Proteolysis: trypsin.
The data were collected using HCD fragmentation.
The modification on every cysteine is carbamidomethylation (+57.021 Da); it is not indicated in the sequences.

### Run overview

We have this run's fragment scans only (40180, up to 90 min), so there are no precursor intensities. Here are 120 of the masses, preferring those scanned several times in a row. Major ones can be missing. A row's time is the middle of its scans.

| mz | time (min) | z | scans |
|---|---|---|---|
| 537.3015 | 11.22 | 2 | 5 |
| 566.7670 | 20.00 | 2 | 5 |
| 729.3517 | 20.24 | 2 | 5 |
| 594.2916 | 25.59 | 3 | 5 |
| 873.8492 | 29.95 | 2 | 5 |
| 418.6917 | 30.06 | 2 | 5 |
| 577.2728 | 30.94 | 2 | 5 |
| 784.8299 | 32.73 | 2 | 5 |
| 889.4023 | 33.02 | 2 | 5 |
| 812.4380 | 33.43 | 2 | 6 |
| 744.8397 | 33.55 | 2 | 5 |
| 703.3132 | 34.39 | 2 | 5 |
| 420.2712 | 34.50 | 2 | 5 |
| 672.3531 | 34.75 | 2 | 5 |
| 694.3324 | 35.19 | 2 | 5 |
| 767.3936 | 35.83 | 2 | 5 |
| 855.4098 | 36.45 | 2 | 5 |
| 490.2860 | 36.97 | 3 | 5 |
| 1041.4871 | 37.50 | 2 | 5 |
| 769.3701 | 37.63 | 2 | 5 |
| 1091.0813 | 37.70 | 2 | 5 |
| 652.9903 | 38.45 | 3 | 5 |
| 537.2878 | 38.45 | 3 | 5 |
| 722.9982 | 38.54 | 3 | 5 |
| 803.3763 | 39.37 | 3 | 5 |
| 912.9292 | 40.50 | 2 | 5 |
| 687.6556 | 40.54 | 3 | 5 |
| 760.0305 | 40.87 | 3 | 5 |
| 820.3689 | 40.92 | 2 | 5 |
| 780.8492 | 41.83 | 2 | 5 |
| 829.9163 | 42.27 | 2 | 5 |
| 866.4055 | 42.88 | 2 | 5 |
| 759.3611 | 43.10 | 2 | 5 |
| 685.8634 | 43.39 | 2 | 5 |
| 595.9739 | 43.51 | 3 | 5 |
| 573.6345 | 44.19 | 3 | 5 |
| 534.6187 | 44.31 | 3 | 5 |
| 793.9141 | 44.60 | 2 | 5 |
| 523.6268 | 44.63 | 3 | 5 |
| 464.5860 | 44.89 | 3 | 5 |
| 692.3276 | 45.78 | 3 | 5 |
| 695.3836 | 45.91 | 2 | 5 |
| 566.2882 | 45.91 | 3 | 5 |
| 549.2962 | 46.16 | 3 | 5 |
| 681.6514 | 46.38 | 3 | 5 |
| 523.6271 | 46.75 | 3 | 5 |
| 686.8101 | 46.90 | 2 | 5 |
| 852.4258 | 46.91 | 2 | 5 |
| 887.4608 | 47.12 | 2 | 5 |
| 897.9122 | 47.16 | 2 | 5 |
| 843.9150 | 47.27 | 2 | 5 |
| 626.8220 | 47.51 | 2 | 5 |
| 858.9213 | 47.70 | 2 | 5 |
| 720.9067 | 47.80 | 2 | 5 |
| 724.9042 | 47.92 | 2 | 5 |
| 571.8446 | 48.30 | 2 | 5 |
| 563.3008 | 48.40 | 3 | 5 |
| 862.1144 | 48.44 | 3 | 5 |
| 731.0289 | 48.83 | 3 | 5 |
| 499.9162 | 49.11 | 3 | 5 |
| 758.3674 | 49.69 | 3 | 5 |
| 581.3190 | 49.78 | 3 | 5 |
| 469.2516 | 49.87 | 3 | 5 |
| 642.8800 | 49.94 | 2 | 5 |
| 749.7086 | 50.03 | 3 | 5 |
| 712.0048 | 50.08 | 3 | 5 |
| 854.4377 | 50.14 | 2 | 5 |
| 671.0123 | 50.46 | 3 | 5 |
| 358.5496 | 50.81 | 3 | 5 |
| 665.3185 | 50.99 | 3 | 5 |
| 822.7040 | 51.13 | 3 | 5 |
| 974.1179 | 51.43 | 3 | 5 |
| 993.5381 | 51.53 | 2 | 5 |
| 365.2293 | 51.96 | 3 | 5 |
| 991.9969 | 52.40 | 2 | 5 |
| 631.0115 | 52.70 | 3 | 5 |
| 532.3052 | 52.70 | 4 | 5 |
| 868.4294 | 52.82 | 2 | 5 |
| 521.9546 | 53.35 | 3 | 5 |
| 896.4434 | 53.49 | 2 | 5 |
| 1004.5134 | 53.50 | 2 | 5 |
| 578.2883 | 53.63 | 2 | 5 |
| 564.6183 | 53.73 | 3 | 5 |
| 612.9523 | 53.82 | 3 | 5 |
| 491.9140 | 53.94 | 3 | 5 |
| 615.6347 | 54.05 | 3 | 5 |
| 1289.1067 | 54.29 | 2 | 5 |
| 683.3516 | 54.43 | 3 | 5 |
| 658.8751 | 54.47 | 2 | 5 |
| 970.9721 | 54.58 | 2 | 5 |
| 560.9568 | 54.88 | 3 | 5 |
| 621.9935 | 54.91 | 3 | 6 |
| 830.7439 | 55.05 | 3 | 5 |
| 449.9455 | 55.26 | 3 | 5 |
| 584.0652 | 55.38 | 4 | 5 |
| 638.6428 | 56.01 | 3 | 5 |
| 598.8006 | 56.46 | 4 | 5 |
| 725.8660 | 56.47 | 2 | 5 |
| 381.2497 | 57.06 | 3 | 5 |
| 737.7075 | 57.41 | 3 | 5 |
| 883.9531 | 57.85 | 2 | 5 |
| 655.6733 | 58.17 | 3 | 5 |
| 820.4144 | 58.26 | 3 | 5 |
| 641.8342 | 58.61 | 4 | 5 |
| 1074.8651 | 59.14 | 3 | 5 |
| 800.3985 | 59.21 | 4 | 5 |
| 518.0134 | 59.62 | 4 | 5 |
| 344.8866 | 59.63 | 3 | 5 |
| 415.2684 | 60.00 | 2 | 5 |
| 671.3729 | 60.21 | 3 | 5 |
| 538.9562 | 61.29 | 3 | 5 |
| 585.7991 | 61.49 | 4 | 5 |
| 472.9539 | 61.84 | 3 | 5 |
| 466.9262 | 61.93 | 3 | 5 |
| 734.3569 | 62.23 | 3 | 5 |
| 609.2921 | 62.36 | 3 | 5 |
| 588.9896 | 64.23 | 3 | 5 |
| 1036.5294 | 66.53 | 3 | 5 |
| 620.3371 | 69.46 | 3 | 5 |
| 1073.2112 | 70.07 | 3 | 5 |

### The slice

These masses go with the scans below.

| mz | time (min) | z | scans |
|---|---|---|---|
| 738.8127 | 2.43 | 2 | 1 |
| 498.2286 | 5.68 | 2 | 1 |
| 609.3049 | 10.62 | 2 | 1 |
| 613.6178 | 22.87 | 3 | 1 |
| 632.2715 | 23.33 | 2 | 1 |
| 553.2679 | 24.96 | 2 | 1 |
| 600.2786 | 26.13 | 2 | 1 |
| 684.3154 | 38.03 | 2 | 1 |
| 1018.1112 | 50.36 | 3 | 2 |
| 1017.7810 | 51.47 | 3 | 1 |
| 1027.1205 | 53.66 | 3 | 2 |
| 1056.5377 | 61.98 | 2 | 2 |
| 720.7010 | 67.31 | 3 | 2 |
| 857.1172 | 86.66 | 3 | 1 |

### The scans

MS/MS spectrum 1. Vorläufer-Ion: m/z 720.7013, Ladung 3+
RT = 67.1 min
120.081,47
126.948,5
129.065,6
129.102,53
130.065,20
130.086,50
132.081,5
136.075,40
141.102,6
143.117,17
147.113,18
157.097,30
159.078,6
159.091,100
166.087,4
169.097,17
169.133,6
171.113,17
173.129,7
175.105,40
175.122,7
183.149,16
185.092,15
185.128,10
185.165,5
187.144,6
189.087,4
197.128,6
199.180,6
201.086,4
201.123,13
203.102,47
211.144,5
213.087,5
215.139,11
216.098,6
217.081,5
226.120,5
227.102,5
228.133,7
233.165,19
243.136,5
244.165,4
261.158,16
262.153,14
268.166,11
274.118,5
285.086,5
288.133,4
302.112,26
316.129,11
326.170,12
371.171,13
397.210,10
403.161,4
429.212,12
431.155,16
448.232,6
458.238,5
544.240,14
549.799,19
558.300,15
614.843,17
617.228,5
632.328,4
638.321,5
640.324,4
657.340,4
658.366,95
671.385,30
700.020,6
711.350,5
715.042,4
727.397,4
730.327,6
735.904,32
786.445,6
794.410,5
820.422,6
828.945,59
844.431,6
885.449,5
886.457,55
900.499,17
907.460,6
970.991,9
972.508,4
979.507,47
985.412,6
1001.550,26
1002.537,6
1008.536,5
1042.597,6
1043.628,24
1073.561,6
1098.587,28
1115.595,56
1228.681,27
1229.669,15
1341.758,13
Interpretation: TTWDWELINTNKPIWSR (99%)
Peak assignments: 159.09 (immonium W), 175.11 (a2), 175.12 (y1), 183.15 (int. PI-CO), 185.09 (b2-H2O), 203.10 (b2), 211.14 (int. PI), 215.14 (int. EL-CO), 216.10 (int. NT), 228.13 (int. IN), 243.14 (int. EL), 262.15 (y2), 274.12 (int. WS), 288.13 (int. TW), 302.11 (int. WD), 316.13 (int. WE), 371.17 (b3-H2O), 403.16 (int. TWD), 429.21 (int. WEL), 431.16 (int. DWE), 448.23 (y3), 458.24 (int. NTNK), 544.24 (int. DWEL), 558.30 (y9++), 614.84 (y10++), 658.37 (y5), 671.39 (y11++), 727.40 (y12-NH3++), 735.90 (y12++), 820.42 (y13-NH3++), 828.95 (y13++), 886.46 (y14++), 900.50 (y7), 970.99 (y15-NH3++), 979.51 (y15++), 1001.55 (y8), 1115.60 (y9), 1228.68 (y10), 1341.76 (y11)

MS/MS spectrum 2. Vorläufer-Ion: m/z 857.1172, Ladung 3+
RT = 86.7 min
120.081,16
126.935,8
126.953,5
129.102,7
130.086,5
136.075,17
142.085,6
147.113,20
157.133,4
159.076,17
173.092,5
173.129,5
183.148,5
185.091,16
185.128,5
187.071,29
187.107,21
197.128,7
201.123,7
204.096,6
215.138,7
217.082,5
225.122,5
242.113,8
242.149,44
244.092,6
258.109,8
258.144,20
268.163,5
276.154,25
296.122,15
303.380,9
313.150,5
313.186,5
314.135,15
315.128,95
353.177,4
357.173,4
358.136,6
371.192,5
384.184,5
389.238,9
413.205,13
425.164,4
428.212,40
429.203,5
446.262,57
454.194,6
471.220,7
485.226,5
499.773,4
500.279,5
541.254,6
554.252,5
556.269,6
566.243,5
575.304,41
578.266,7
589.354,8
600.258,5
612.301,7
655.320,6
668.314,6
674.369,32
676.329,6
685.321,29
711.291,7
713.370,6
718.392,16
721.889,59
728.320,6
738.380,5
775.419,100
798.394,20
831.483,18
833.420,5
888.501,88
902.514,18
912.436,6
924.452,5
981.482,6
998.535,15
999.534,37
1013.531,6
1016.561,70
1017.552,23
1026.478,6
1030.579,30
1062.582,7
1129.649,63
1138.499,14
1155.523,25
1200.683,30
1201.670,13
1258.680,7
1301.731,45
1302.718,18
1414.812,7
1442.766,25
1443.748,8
Interpretation: DAQIQELNNELTALQLTVEGLEK (99%)
Peak assignments: 129.10 (y1-H2O), 130.09 (y1-NH3), 147.11 (y1), 157.13 (int. AL-CO), 159.08 (a2), 173.09 (int. TA), 173.13 (int. TV-CO), 185.13 (int. AL), 187.07 (b2), 197.13 (int. LT-H2O), 201.12 (int. TV), 215.14 (int. LT), 242.15 (int. QI), 244.09 (int. NE), 258.11 (int. QE), 258.14 (y2-H2O), 276.15 (y2), 313.19 (int. AQI), 315.13 (b3), 357.17 (int. ELN), 358.14 (int. NNE), 371.19 (int. IQE), 389.24 (y3), 428.21 (b4), 446.26 (y4), 471.22 (int. ELNN), 499.77 (y9-H2O++), 500.28 (y9-H2O++ 13C), 556.27 (b5), 575.30 (y5), 674.37 (y6), 685.32 (b6), 775.42 (y7), 798.39 (b7), 888.50 (y8), 912.44 (b8), 998.54 (y9-H2O), 999.53 (y9-NH3), 1016.56 (y9), 1026.48 (b9), 1129.65 (y10), 1138.50 (b10-NH3), 1155.52 (b10), 1200.68 (y11), 1301.73 (y12), 1414.81 (y13)

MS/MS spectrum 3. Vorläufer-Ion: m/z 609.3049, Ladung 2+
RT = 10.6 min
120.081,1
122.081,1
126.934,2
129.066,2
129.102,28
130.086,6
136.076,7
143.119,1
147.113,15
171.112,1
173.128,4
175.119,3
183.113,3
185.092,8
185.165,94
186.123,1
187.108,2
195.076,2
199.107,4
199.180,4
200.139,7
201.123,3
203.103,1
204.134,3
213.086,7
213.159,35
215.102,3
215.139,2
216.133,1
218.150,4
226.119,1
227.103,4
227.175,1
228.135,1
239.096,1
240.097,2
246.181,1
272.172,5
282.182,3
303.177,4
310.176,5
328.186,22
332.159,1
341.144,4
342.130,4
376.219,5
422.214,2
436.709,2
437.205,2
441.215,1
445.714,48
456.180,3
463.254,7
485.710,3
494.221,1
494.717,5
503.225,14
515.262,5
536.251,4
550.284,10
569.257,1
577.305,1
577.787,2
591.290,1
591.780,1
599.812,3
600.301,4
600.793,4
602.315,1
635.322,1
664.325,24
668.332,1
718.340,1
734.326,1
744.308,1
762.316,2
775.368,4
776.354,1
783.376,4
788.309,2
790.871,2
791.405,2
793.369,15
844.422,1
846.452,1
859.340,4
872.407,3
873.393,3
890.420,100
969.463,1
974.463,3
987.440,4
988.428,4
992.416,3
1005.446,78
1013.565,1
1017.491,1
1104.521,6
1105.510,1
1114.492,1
Interpretation: LVDPENSSSAAK (99%)
Peak assignments: 129.10 (y1-H2O), 130.09 (y1-NH3), 147.11 (y1), 185.09 (int. DP-CO), 185.17 (a2), 187.11 (int. VD-CO), 199.11 (int. PE-CO), 200.14 (y2-H2O), 201.12 (y2-NH3), 213.09 (int. DP), 213.16 (b2), 215.10 (int. VD), 218.15 (y2), 227.10 (int. PE), 310.18 (b3-H2O), 328.19 (b3), 341.14 (int. PEN), 342.13 (int. DPE), 376.22 (y4), 436.71 (y9-H2O++), 437.21 (y9-NH3++), 445.71 (y9++), 463.25 (y5), 494.22 (y10-H2O++), 494.72 (y10-NH3++), 503.23 (y10++), 550.28 (y6), 600.30 (precursor-H2O++), 600.79 (precursor-NH3++), 664.33 (y7), 793.37 (y8), 872.41 (y9-H2O), 873.39 (y9-NH3), 890.42 (y9), 987.44 (y10-H2O), 988.43 (y10-NH3), 1005.45 (y10), 1104.52 (y11)

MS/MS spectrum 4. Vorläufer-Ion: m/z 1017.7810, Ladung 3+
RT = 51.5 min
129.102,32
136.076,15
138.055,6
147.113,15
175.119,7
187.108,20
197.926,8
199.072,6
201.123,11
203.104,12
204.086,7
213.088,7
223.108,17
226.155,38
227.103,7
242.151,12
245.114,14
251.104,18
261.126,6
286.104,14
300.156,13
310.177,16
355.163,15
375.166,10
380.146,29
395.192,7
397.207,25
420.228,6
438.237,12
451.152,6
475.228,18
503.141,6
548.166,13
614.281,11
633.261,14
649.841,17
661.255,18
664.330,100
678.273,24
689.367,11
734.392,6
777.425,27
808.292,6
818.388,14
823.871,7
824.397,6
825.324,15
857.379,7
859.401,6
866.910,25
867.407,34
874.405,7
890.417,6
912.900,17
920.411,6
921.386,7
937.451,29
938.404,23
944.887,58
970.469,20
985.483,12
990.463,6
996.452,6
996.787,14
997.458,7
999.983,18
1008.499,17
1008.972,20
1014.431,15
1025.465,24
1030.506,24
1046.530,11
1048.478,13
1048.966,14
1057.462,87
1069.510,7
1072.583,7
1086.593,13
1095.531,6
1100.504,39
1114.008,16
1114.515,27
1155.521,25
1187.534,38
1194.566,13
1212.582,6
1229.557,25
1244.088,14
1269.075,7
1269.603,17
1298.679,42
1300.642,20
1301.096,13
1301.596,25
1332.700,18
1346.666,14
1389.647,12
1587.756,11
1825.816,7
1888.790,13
Interpretation: SSEMNIMMPKPGGDDMVEYCLPEQYK with an M+2 precursor (85%)
Peak assignments: 129.10 (y1-H2O), 136.08 (immonium Y), 147.11 (y1), 286.10 (b3-H2O), 310.18 (y2), 420.23 (y3-H2O), 438.24 (y3), 664.33 (y5), 777.43 (y6), 937.45 (y7), 1100.50 (y8), 1229.56 (y9)

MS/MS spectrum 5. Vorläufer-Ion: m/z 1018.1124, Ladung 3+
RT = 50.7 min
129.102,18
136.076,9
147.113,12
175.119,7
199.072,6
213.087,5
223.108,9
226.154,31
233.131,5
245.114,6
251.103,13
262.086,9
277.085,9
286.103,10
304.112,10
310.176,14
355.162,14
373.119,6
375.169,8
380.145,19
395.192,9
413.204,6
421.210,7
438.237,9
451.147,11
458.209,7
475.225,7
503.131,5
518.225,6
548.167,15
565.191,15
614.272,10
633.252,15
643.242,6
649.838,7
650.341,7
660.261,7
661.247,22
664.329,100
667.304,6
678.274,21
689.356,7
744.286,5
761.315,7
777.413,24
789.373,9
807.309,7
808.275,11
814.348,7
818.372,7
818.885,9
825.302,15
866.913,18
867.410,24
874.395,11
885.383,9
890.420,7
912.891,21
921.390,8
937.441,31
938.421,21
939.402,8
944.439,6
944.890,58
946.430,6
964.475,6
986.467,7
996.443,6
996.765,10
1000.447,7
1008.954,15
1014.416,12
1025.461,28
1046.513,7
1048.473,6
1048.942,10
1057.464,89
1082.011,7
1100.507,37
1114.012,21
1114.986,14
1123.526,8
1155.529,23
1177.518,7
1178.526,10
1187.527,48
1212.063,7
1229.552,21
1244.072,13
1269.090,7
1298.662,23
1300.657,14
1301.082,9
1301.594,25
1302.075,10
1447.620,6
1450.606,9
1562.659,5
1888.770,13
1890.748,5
Interpretation: SSEMNIMMPKPGGDDMVEYCLPEQYK with an M+3 precursor (85%)
Peak assignments: 129.10 (y1-H2O), 136.08 (immonium Y), 147.11 (y1), 286.10 (b3-H2O), 304.11 (b3), 310.18 (y2), 355.16 (int. PEQ), 421.21 (y3-NH3), 438.24 (y3), 518.23 (int. PEQY), 664.33 (y5), 777.41 (y6), 937.44 (y7), 1100.51 (y8), 1229.55 (y9)

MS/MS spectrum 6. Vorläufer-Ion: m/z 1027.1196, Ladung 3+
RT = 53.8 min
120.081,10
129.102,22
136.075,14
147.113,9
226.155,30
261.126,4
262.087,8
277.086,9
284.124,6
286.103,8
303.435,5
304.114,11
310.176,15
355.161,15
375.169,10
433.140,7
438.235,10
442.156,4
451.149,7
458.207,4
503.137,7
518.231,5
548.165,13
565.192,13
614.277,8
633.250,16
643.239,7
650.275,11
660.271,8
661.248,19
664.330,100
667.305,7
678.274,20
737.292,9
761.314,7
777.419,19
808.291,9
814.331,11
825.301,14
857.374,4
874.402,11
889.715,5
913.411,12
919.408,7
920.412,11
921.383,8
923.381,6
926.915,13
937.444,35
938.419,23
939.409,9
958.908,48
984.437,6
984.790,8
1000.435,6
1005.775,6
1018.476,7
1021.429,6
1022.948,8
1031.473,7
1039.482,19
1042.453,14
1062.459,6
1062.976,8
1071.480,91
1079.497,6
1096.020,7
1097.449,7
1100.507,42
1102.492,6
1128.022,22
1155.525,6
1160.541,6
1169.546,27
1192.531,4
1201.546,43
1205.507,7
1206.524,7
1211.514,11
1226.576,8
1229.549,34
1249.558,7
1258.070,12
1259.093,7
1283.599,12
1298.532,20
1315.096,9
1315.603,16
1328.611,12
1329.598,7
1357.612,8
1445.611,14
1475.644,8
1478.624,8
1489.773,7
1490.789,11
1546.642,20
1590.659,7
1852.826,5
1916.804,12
Interpretation: SSEM[Oxidation]NIMMPK[Methyl]PGGDDMVEYCLPEQYK (40%); alternatively SSEM[Oxidation]NIMMPKPGGD[Methyl]DMVEYCLPEQYK (25%); alternatively SSEM[Oxidation]NIMMPKPGGDD[Methyl]MVEYCLPEQYK (20%)
Localization is not certain.
Peak assignments, assuming the first: 129.10 (y1-H2O), 136.08 (immonium Y), 147.11 (y1), 286.10 (b3-H2O), 304.11 (b3), 310.18 (y2), 355.16 (int. PEQ), 375.17 (int. M[Oxidation]NI), 433.14 (b4-H2O), 438.24 (y3), 442.16 (int. PGGDD), 451.15 (b4), 548.17 (b5-NH3), 565.19 (b5), 614.28 (b6-CH4SO), 660.27 (b6-H2O), 661.25 (b6-NH3), 664.33 (y5), 667.31 (b12++), 678.27 (b6), 777.42 (y6), 920.41 (y7-NH3), 937.44 (y7), 1005.78 (precursor-CH4SO+++), 1021.43 (precursor-NH3+++), 1100.51 (y8), 1192.53 (y20-H2O++), 1229.55 (y9), 1249.56 (y21-NH3++), 1258.07 (y21++), 1315.10 (y22++), 1315.60 (y22++ 13C), 1328.61 (y10)

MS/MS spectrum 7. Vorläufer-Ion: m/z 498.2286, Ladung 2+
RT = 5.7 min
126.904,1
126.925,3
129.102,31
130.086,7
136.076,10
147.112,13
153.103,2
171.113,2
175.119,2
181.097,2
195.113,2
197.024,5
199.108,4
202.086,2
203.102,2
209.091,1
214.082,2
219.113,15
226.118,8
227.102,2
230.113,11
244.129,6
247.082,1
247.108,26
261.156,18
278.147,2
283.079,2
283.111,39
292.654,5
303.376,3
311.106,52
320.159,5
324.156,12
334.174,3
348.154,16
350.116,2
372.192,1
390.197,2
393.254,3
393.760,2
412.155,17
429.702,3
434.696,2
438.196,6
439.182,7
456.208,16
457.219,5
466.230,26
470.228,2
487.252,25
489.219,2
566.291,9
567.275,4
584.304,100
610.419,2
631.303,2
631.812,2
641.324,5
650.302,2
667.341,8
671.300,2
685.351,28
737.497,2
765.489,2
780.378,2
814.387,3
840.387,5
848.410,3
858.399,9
Interpretation: M[Oxidation]YTPPENK (99%)
Peak assignments: 129.10 (y1-H2O), 130.09 (y1-NH3), 136.08 (immonium Y), 147.11 (y1), 171.11 (int. TP-CO), 181.10 (int. TP-H2O), 195.11 (int. PP), 199.11 (int. TP), 209.09 (int. PE-H2O), 227.10 (int. PE), 244.13 (y4++), 247.11 (b2-CH4SO), 261.16 (y2), 283.11 (a2), 292.65 (y5++), 311.11 (b2), 324.16 (int. PPE), 334.17 (y6-H2O++), 348.15 (b3-CH4SO), 372.19 (y3-H2O), 390.20 (y3), 412.16 (b3), 438.20 (int. PPEN), 466.23 (precursor-CH4SO++), 470.23 (y4-NH3), 487.25 (y4), 489.22 (precursor-H2O++), 566.29 (y5-H2O), 567.28 (y5-NH3), 584.30 (y5), 667.34 (y6-H2O), 671.30 (b6-CH4SO), 685.35 (y6), 848.41 (y7)

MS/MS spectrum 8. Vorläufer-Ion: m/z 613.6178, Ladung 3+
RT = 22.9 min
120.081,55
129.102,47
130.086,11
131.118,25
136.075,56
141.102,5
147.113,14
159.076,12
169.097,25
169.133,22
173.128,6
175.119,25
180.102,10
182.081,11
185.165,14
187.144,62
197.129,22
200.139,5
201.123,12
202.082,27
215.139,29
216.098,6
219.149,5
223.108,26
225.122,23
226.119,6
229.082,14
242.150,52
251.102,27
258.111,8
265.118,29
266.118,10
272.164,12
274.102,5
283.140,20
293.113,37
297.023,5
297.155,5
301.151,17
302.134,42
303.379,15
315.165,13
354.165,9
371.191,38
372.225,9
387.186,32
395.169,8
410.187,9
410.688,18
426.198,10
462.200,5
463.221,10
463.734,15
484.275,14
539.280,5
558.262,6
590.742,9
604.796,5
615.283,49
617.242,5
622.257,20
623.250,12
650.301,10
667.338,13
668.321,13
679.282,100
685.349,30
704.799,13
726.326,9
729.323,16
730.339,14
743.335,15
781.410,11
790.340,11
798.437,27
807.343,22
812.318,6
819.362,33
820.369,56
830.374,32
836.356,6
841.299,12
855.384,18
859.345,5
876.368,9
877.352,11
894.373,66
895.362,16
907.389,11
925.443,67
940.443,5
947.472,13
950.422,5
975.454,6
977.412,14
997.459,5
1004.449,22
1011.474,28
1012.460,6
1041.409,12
Interpretation: LQEISNLM[Oxidation]SQGGNM[Oxidation]ER (99%)
Peak assignments: 175.12 (y1), 225.12 (b2-NH3), 242.15 (b2), 297.16 (int. ISN-H2O), 315.17 (int. ISN), 354.17 (b3-NH3), 371.19 (b3), 395.17 (y7-H2O++), 462.20 (int. SNLM[Oxidation]), 484.28 (b4), 558.26 (y5-CH4SO), 615.28 (y6-CH4SO), 622.26 (y5), 667.34 (b6-H2O), 668.32 (b6-NH3), 679.28 (y6), 685.35 (b6), 726.33 (y13-NH3++), 781.41 (b7-NH3), 790.34 (y14-H2O++), 798.44 (b7), 807.34 (y7), 830.37 (y8-CH4SO), 876.37 (y8-H2O), 877.35 (y8-NH3), 894.37 (y8), 977.41 (y9-CH4SO), 1041.41 (y9)

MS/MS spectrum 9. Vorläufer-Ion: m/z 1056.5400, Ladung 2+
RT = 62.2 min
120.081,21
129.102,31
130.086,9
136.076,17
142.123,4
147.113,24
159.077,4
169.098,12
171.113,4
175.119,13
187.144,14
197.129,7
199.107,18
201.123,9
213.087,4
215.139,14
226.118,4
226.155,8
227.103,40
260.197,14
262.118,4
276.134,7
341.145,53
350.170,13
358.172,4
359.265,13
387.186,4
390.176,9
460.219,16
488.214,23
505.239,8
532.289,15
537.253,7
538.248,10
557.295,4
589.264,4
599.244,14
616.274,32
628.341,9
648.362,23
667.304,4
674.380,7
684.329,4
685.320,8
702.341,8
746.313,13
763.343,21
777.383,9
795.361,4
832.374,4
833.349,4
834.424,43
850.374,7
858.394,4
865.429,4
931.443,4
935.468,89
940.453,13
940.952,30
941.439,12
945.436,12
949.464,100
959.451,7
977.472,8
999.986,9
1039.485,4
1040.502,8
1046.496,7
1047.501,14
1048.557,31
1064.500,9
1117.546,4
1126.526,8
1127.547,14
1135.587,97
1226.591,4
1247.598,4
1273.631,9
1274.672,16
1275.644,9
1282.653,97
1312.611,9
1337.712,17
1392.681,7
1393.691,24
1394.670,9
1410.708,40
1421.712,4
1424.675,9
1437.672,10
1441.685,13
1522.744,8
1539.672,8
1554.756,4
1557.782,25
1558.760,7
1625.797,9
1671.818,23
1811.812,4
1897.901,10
Interpretation: LTPENFQFSITGESSDVLK (90%)
Peak assignments: 120.08 (immonium F), 129.10 (y1-H2O), 130.09 (y1-NH3), 147.11 (y1), 159.08 (int. TG), 171.11 (int. TP-CO), 187.14 (a2), 197.13 (b2-H2O), 199.11 (int. TP), 201.12 (int. SI), 215.14 (b2), 227.10 (int. PE), 260.20 (y2), 262.12 (int. NF), 276.13 (int. FQ), 341.15 (int. PEN), 359.27 (y3), 390.18 (int. NFQ), 488.21 (int. PENF), 538.25 (b5-NH3), 616.27 (int. PENFQ), 648.36 (y6), 684.33 (b6-H2O), 685.32 (b6-NH3), 702.34 (b6), 763.34 (int. PENFQF), 834.42 (y8), 935.47 (y9), 940.45 (y17-H2O++), 940.95 (y17-NH3++), 949.46 (y17++), 959.45 (b8-H2O), 977.47 (b8), 999.99 (y18++), 1046.50 (b9-H2O), 1048.56 (y10), 1064.50 (b9), 1135.59 (y11), 1282.65 (y12), 1393.69 (y13-NH3), 1410.71 (y13), 1557.78 (y14), 1671.82 (y15), 1897.90 (y17)

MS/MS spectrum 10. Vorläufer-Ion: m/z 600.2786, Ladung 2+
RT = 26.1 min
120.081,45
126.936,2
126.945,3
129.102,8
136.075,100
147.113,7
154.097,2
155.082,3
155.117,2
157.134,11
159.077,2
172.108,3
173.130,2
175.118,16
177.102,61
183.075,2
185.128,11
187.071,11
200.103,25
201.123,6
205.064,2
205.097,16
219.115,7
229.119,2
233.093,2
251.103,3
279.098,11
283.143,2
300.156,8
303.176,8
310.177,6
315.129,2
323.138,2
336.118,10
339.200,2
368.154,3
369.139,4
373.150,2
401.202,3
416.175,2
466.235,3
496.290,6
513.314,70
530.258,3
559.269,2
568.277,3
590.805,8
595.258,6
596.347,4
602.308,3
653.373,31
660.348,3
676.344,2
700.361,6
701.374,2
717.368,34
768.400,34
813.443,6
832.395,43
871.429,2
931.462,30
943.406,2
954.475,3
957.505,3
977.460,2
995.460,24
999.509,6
Interpretation: GFYDGM[Oxidation]PIQR (99%)
Peak assignments: 120.08 (immonium F), 136.08 (immonium Y), 175.12 (y1), 177.10 (a2), 205.06 (int. GM[Oxidation]), 205.10 (b2), 251.10 (int. YD-CO), 279.10 (int. YD), 303.18 (y2), 336.12 (int. YDG), 339.20 (int. PIQ), 496.29 (y4-NH3), 513.31 (y4), 568.28 (precursor-CH4SO++), 596.35 (y5-CH4SO), 653.37 (y6-CH4SO), 660.35 (y5), 717.37 (y6), 768.40 (y7-CH4SO), 832.40 (y7), 931.46 (y8-CH4SO), 995.46 (y8)
Another precursor seems to contribute: QAGELVAGYYK [z=2] - 147.11 (y1), 200.10 (b2), 310.18 (y2), 530.26 (y4), 700.36 (y6), 813.44 (y7), 999.51 (y9)

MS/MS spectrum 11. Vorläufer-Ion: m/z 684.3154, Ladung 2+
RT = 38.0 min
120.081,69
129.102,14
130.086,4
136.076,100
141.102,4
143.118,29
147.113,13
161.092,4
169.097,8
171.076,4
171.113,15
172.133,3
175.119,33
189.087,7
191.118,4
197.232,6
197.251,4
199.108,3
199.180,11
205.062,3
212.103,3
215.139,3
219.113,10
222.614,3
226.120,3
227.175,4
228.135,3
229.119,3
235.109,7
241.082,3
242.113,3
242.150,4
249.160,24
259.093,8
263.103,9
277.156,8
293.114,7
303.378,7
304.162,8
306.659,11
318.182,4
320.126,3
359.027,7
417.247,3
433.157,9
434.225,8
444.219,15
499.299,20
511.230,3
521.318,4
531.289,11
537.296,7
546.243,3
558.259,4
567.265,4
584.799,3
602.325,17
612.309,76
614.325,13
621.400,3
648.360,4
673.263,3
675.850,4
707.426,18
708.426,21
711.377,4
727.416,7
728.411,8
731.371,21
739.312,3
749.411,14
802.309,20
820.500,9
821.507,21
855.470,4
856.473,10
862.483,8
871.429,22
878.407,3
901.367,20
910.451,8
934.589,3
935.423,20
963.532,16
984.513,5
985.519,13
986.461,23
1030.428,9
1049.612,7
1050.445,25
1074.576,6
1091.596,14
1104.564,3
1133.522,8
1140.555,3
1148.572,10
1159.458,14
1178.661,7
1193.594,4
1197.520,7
Interpretation: GLFDGM[Oxidation]EANLER (99%)
Peak assignments: 120.08 (immonium F), 143.12 (a2), 171.11 (b2), 175.12 (y1), 304.16 (y2), 318.18 (b3), 320.13 (int. FDG), 417.25 (y3), 531.29 (y4), 602.33 (y5), 731.37 (y6), 871.43 (y8-CH4SO), 878.41 (y7), 935.42 (y8), 986.46 (y9-CH4SO), 1050.45 (y9), 1133.52 (y10-CH4SO), 1197.52 (y10)
Another precursor seems to contribute: FAYEQIDGPGIR [z=2] - 219.11 (b2), 499.30 (y5), 614.33 (y6), 727.42 (y7), 855.47 (y8), 984.51 (y9)

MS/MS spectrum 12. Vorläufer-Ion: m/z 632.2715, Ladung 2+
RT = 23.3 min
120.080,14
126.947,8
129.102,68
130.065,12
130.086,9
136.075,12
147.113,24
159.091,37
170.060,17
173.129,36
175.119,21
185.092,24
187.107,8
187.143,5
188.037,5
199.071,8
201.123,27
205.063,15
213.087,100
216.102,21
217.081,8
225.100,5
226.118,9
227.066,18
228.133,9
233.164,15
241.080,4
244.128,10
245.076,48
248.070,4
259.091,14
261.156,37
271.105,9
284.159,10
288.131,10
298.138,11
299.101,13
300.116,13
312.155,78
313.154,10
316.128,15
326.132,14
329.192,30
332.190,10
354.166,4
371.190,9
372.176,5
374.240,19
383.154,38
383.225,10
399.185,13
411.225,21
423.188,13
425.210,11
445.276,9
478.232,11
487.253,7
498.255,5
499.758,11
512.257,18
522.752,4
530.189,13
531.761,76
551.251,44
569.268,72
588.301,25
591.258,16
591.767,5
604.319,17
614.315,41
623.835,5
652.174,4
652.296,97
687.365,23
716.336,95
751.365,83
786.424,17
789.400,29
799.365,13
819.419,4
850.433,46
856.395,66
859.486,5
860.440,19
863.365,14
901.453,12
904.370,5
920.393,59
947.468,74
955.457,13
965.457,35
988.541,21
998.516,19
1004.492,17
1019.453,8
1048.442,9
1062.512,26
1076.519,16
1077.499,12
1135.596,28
Interpretation: EDVGM[Oxidation]FGSSYR (99%)
Peak assignments: 120.08 (immonium F), 136.08 (immonium Y), 175.12 (y1), 217.08 (a2), 227.07 (b2-H2O), 245.08 (b2), 326.13 (b3-H2O), 383.15 (b4-H2O), 423.19 (y7-H2O++), 425.21 (y3), 530.19 (b5-H2O), 569.27 (y5), 716.34 (y6), 856.40 (y8-CH4SO), 863.37 (y7), 920.39 (y8), 955.46 (y9-CH4SO), 1019.45 (y9)
Another precursor seems to contribute: KFEETALLGQK [z=2] - 147.11 (y1), 332.19 (y3), 445.28 (y4), 819.42 (b7), 859.49 (y8), 1135.60 (y10)

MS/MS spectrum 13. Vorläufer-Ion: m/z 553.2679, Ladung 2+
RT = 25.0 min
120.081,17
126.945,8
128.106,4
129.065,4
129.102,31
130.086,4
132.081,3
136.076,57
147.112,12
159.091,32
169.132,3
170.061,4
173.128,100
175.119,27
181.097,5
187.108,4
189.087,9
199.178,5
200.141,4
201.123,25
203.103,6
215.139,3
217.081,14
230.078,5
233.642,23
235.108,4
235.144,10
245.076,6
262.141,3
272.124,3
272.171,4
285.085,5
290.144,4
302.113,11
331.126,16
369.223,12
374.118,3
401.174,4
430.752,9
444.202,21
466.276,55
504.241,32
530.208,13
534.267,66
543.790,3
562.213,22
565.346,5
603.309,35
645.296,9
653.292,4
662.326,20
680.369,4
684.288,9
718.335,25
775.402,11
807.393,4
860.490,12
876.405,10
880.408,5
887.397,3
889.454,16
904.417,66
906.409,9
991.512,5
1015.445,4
Interpretation: TDNLQPFDR (99%)
Peak assignments: 120.08 (immonium F), 175.12 (y1), 189.09 (a2), 217.08 (b2), 290.14 (y2), 331.13 (b3), 444.20 (b4), 534.27 (y4), 645.30 (y5-NH3), 662.33 (y5), 775.40 (y6), 889.45 (y7)

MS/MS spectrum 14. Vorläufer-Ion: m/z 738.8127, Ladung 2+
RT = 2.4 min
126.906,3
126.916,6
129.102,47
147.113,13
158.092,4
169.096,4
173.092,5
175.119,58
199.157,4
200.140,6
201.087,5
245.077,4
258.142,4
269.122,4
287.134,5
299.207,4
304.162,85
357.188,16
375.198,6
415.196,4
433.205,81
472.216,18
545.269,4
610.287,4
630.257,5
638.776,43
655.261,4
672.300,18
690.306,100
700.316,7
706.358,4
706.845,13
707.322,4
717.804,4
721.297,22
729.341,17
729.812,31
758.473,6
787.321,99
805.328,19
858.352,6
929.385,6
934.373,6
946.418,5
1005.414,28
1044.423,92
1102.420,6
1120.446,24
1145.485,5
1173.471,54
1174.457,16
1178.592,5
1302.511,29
Interpretation: AERDAEDAADEER (99%)
Peak assignments: 158.09 (y1-NH3), 173.09 (a2), 175.12 (y1), 201.09 (b2), 245.08 (int. ED), 287.13 (y2-NH3), 304.16 (y2), 357.19 (b3), 415.20 (y3-H2O), 433.21 (y3), 472.22 (b4), 630.26 (y11-NH3++), 638.78 (y11++), 672.30 (b6), 690.31 (y6), 729.81 (precursor-H2O++), 787.32 (b7), 805.33 (y7), 858.35 (b8), 934.37 (y8), 1005.41 (y9), 1044.42 (b10), 1102.42 (y10-H2O), 1120.45 (y10), 1173.47 (b11), 1302.51 (b12)

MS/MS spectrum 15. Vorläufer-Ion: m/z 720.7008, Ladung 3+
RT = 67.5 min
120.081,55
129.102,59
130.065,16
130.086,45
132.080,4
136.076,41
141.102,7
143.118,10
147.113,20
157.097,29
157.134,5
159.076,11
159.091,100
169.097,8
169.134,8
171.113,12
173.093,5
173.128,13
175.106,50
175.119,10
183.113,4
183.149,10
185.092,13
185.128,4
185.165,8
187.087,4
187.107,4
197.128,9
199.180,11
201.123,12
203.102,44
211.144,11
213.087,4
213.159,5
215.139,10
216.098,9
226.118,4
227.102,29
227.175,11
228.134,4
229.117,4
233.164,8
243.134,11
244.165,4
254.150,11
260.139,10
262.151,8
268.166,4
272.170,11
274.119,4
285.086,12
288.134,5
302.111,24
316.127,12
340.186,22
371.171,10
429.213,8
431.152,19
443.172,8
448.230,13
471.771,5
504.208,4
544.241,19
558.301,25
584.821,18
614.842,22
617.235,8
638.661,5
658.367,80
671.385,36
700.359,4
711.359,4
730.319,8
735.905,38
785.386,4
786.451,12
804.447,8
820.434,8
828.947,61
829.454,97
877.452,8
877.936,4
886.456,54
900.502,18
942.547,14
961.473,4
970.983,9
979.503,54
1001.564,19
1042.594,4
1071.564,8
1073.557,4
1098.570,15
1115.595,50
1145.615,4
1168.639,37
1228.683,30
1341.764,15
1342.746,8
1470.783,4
The same precursor as scan 1 and at about the same time. The peaks in common include that scan's y10, y10++, y11, y11++, y12++, y13++, y14++ and y15++.
Interpretation: TTWDWELINTNKPIWSR (99%)
Peak assignments: 159.09 (immonium W), 175.11 (a2), 175.12 (y1), 183.15 (int. PI-CO), 185.09 (b2-H2O), 199.18 (int. LI-CO), 203.10 (b2), 211.14 (int. PI), 215.14 (int. EL-CO), 216.10 (int. NT), 227.18 (int. LI), 228.13 (int. IN), 243.13 (int. EL), 260.14 (int. TW-CO), 262.15 (y2), 274.12 (int. WS), 288.13 (int. TW), 302.11 (int. WD), 316.13 (int. WE), 371.17 (b3-H2O), 429.21 (int. WEL), 448.23 (y3), 504.21 (b4), 544.24 (int. DWEL), 558.30 (y9++), 614.84 (y10++), 617.24 (int. WDWE), 658.37 (y5), 671.39 (y11++), 735.91 (y12++), 820.43 (y13-NH3++), 828.95 (y13++), 829.45 (y13++ 13C), 877.45 (y14-H2O++), 886.46 (y14++), 900.50 (y7), 970.98 (y15-NH3++), 979.50 (y15++), 1098.57 (y9-NH3), 1115.60 (y9), 1228.68 (y10), 1341.76 (y11)

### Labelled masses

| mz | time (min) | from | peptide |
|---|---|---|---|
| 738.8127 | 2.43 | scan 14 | AERDAEDAADEER |
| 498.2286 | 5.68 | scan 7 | M[Oxidation]YTPPENK |
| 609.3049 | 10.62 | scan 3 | LVDPENSSSAAK |
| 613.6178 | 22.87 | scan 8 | LQEISNLM[Oxidation]SQGGNM[Oxidation]ER |
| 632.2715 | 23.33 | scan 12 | EDVGM[Oxidation]FGSSYR |
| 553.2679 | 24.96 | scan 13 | TDNLQPFDR |
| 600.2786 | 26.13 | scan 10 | GFYDGM[Oxidation]PIQR |
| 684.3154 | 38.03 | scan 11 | GLFDGM[Oxidation]EANLER |
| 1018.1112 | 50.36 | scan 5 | SSEMNIMMPKPGGDDMVEYCLPEQYK with an M+3 precursor |
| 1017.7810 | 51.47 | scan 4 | SSEMNIMMPKPGGDDMVEYCLPEQYK with an M+2 precursor |
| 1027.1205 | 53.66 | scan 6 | SSEM[Oxidation]NIMMPK[Methyl]PGGDDMVEYCLPEQYK (site uncertain) |
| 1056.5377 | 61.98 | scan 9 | LTPENFQFSITGESSDVLK |
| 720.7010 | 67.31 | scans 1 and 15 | TTWDWELINTNKPIWSR |
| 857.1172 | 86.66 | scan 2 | DAQIQELNNELTALQLTVEGLEK |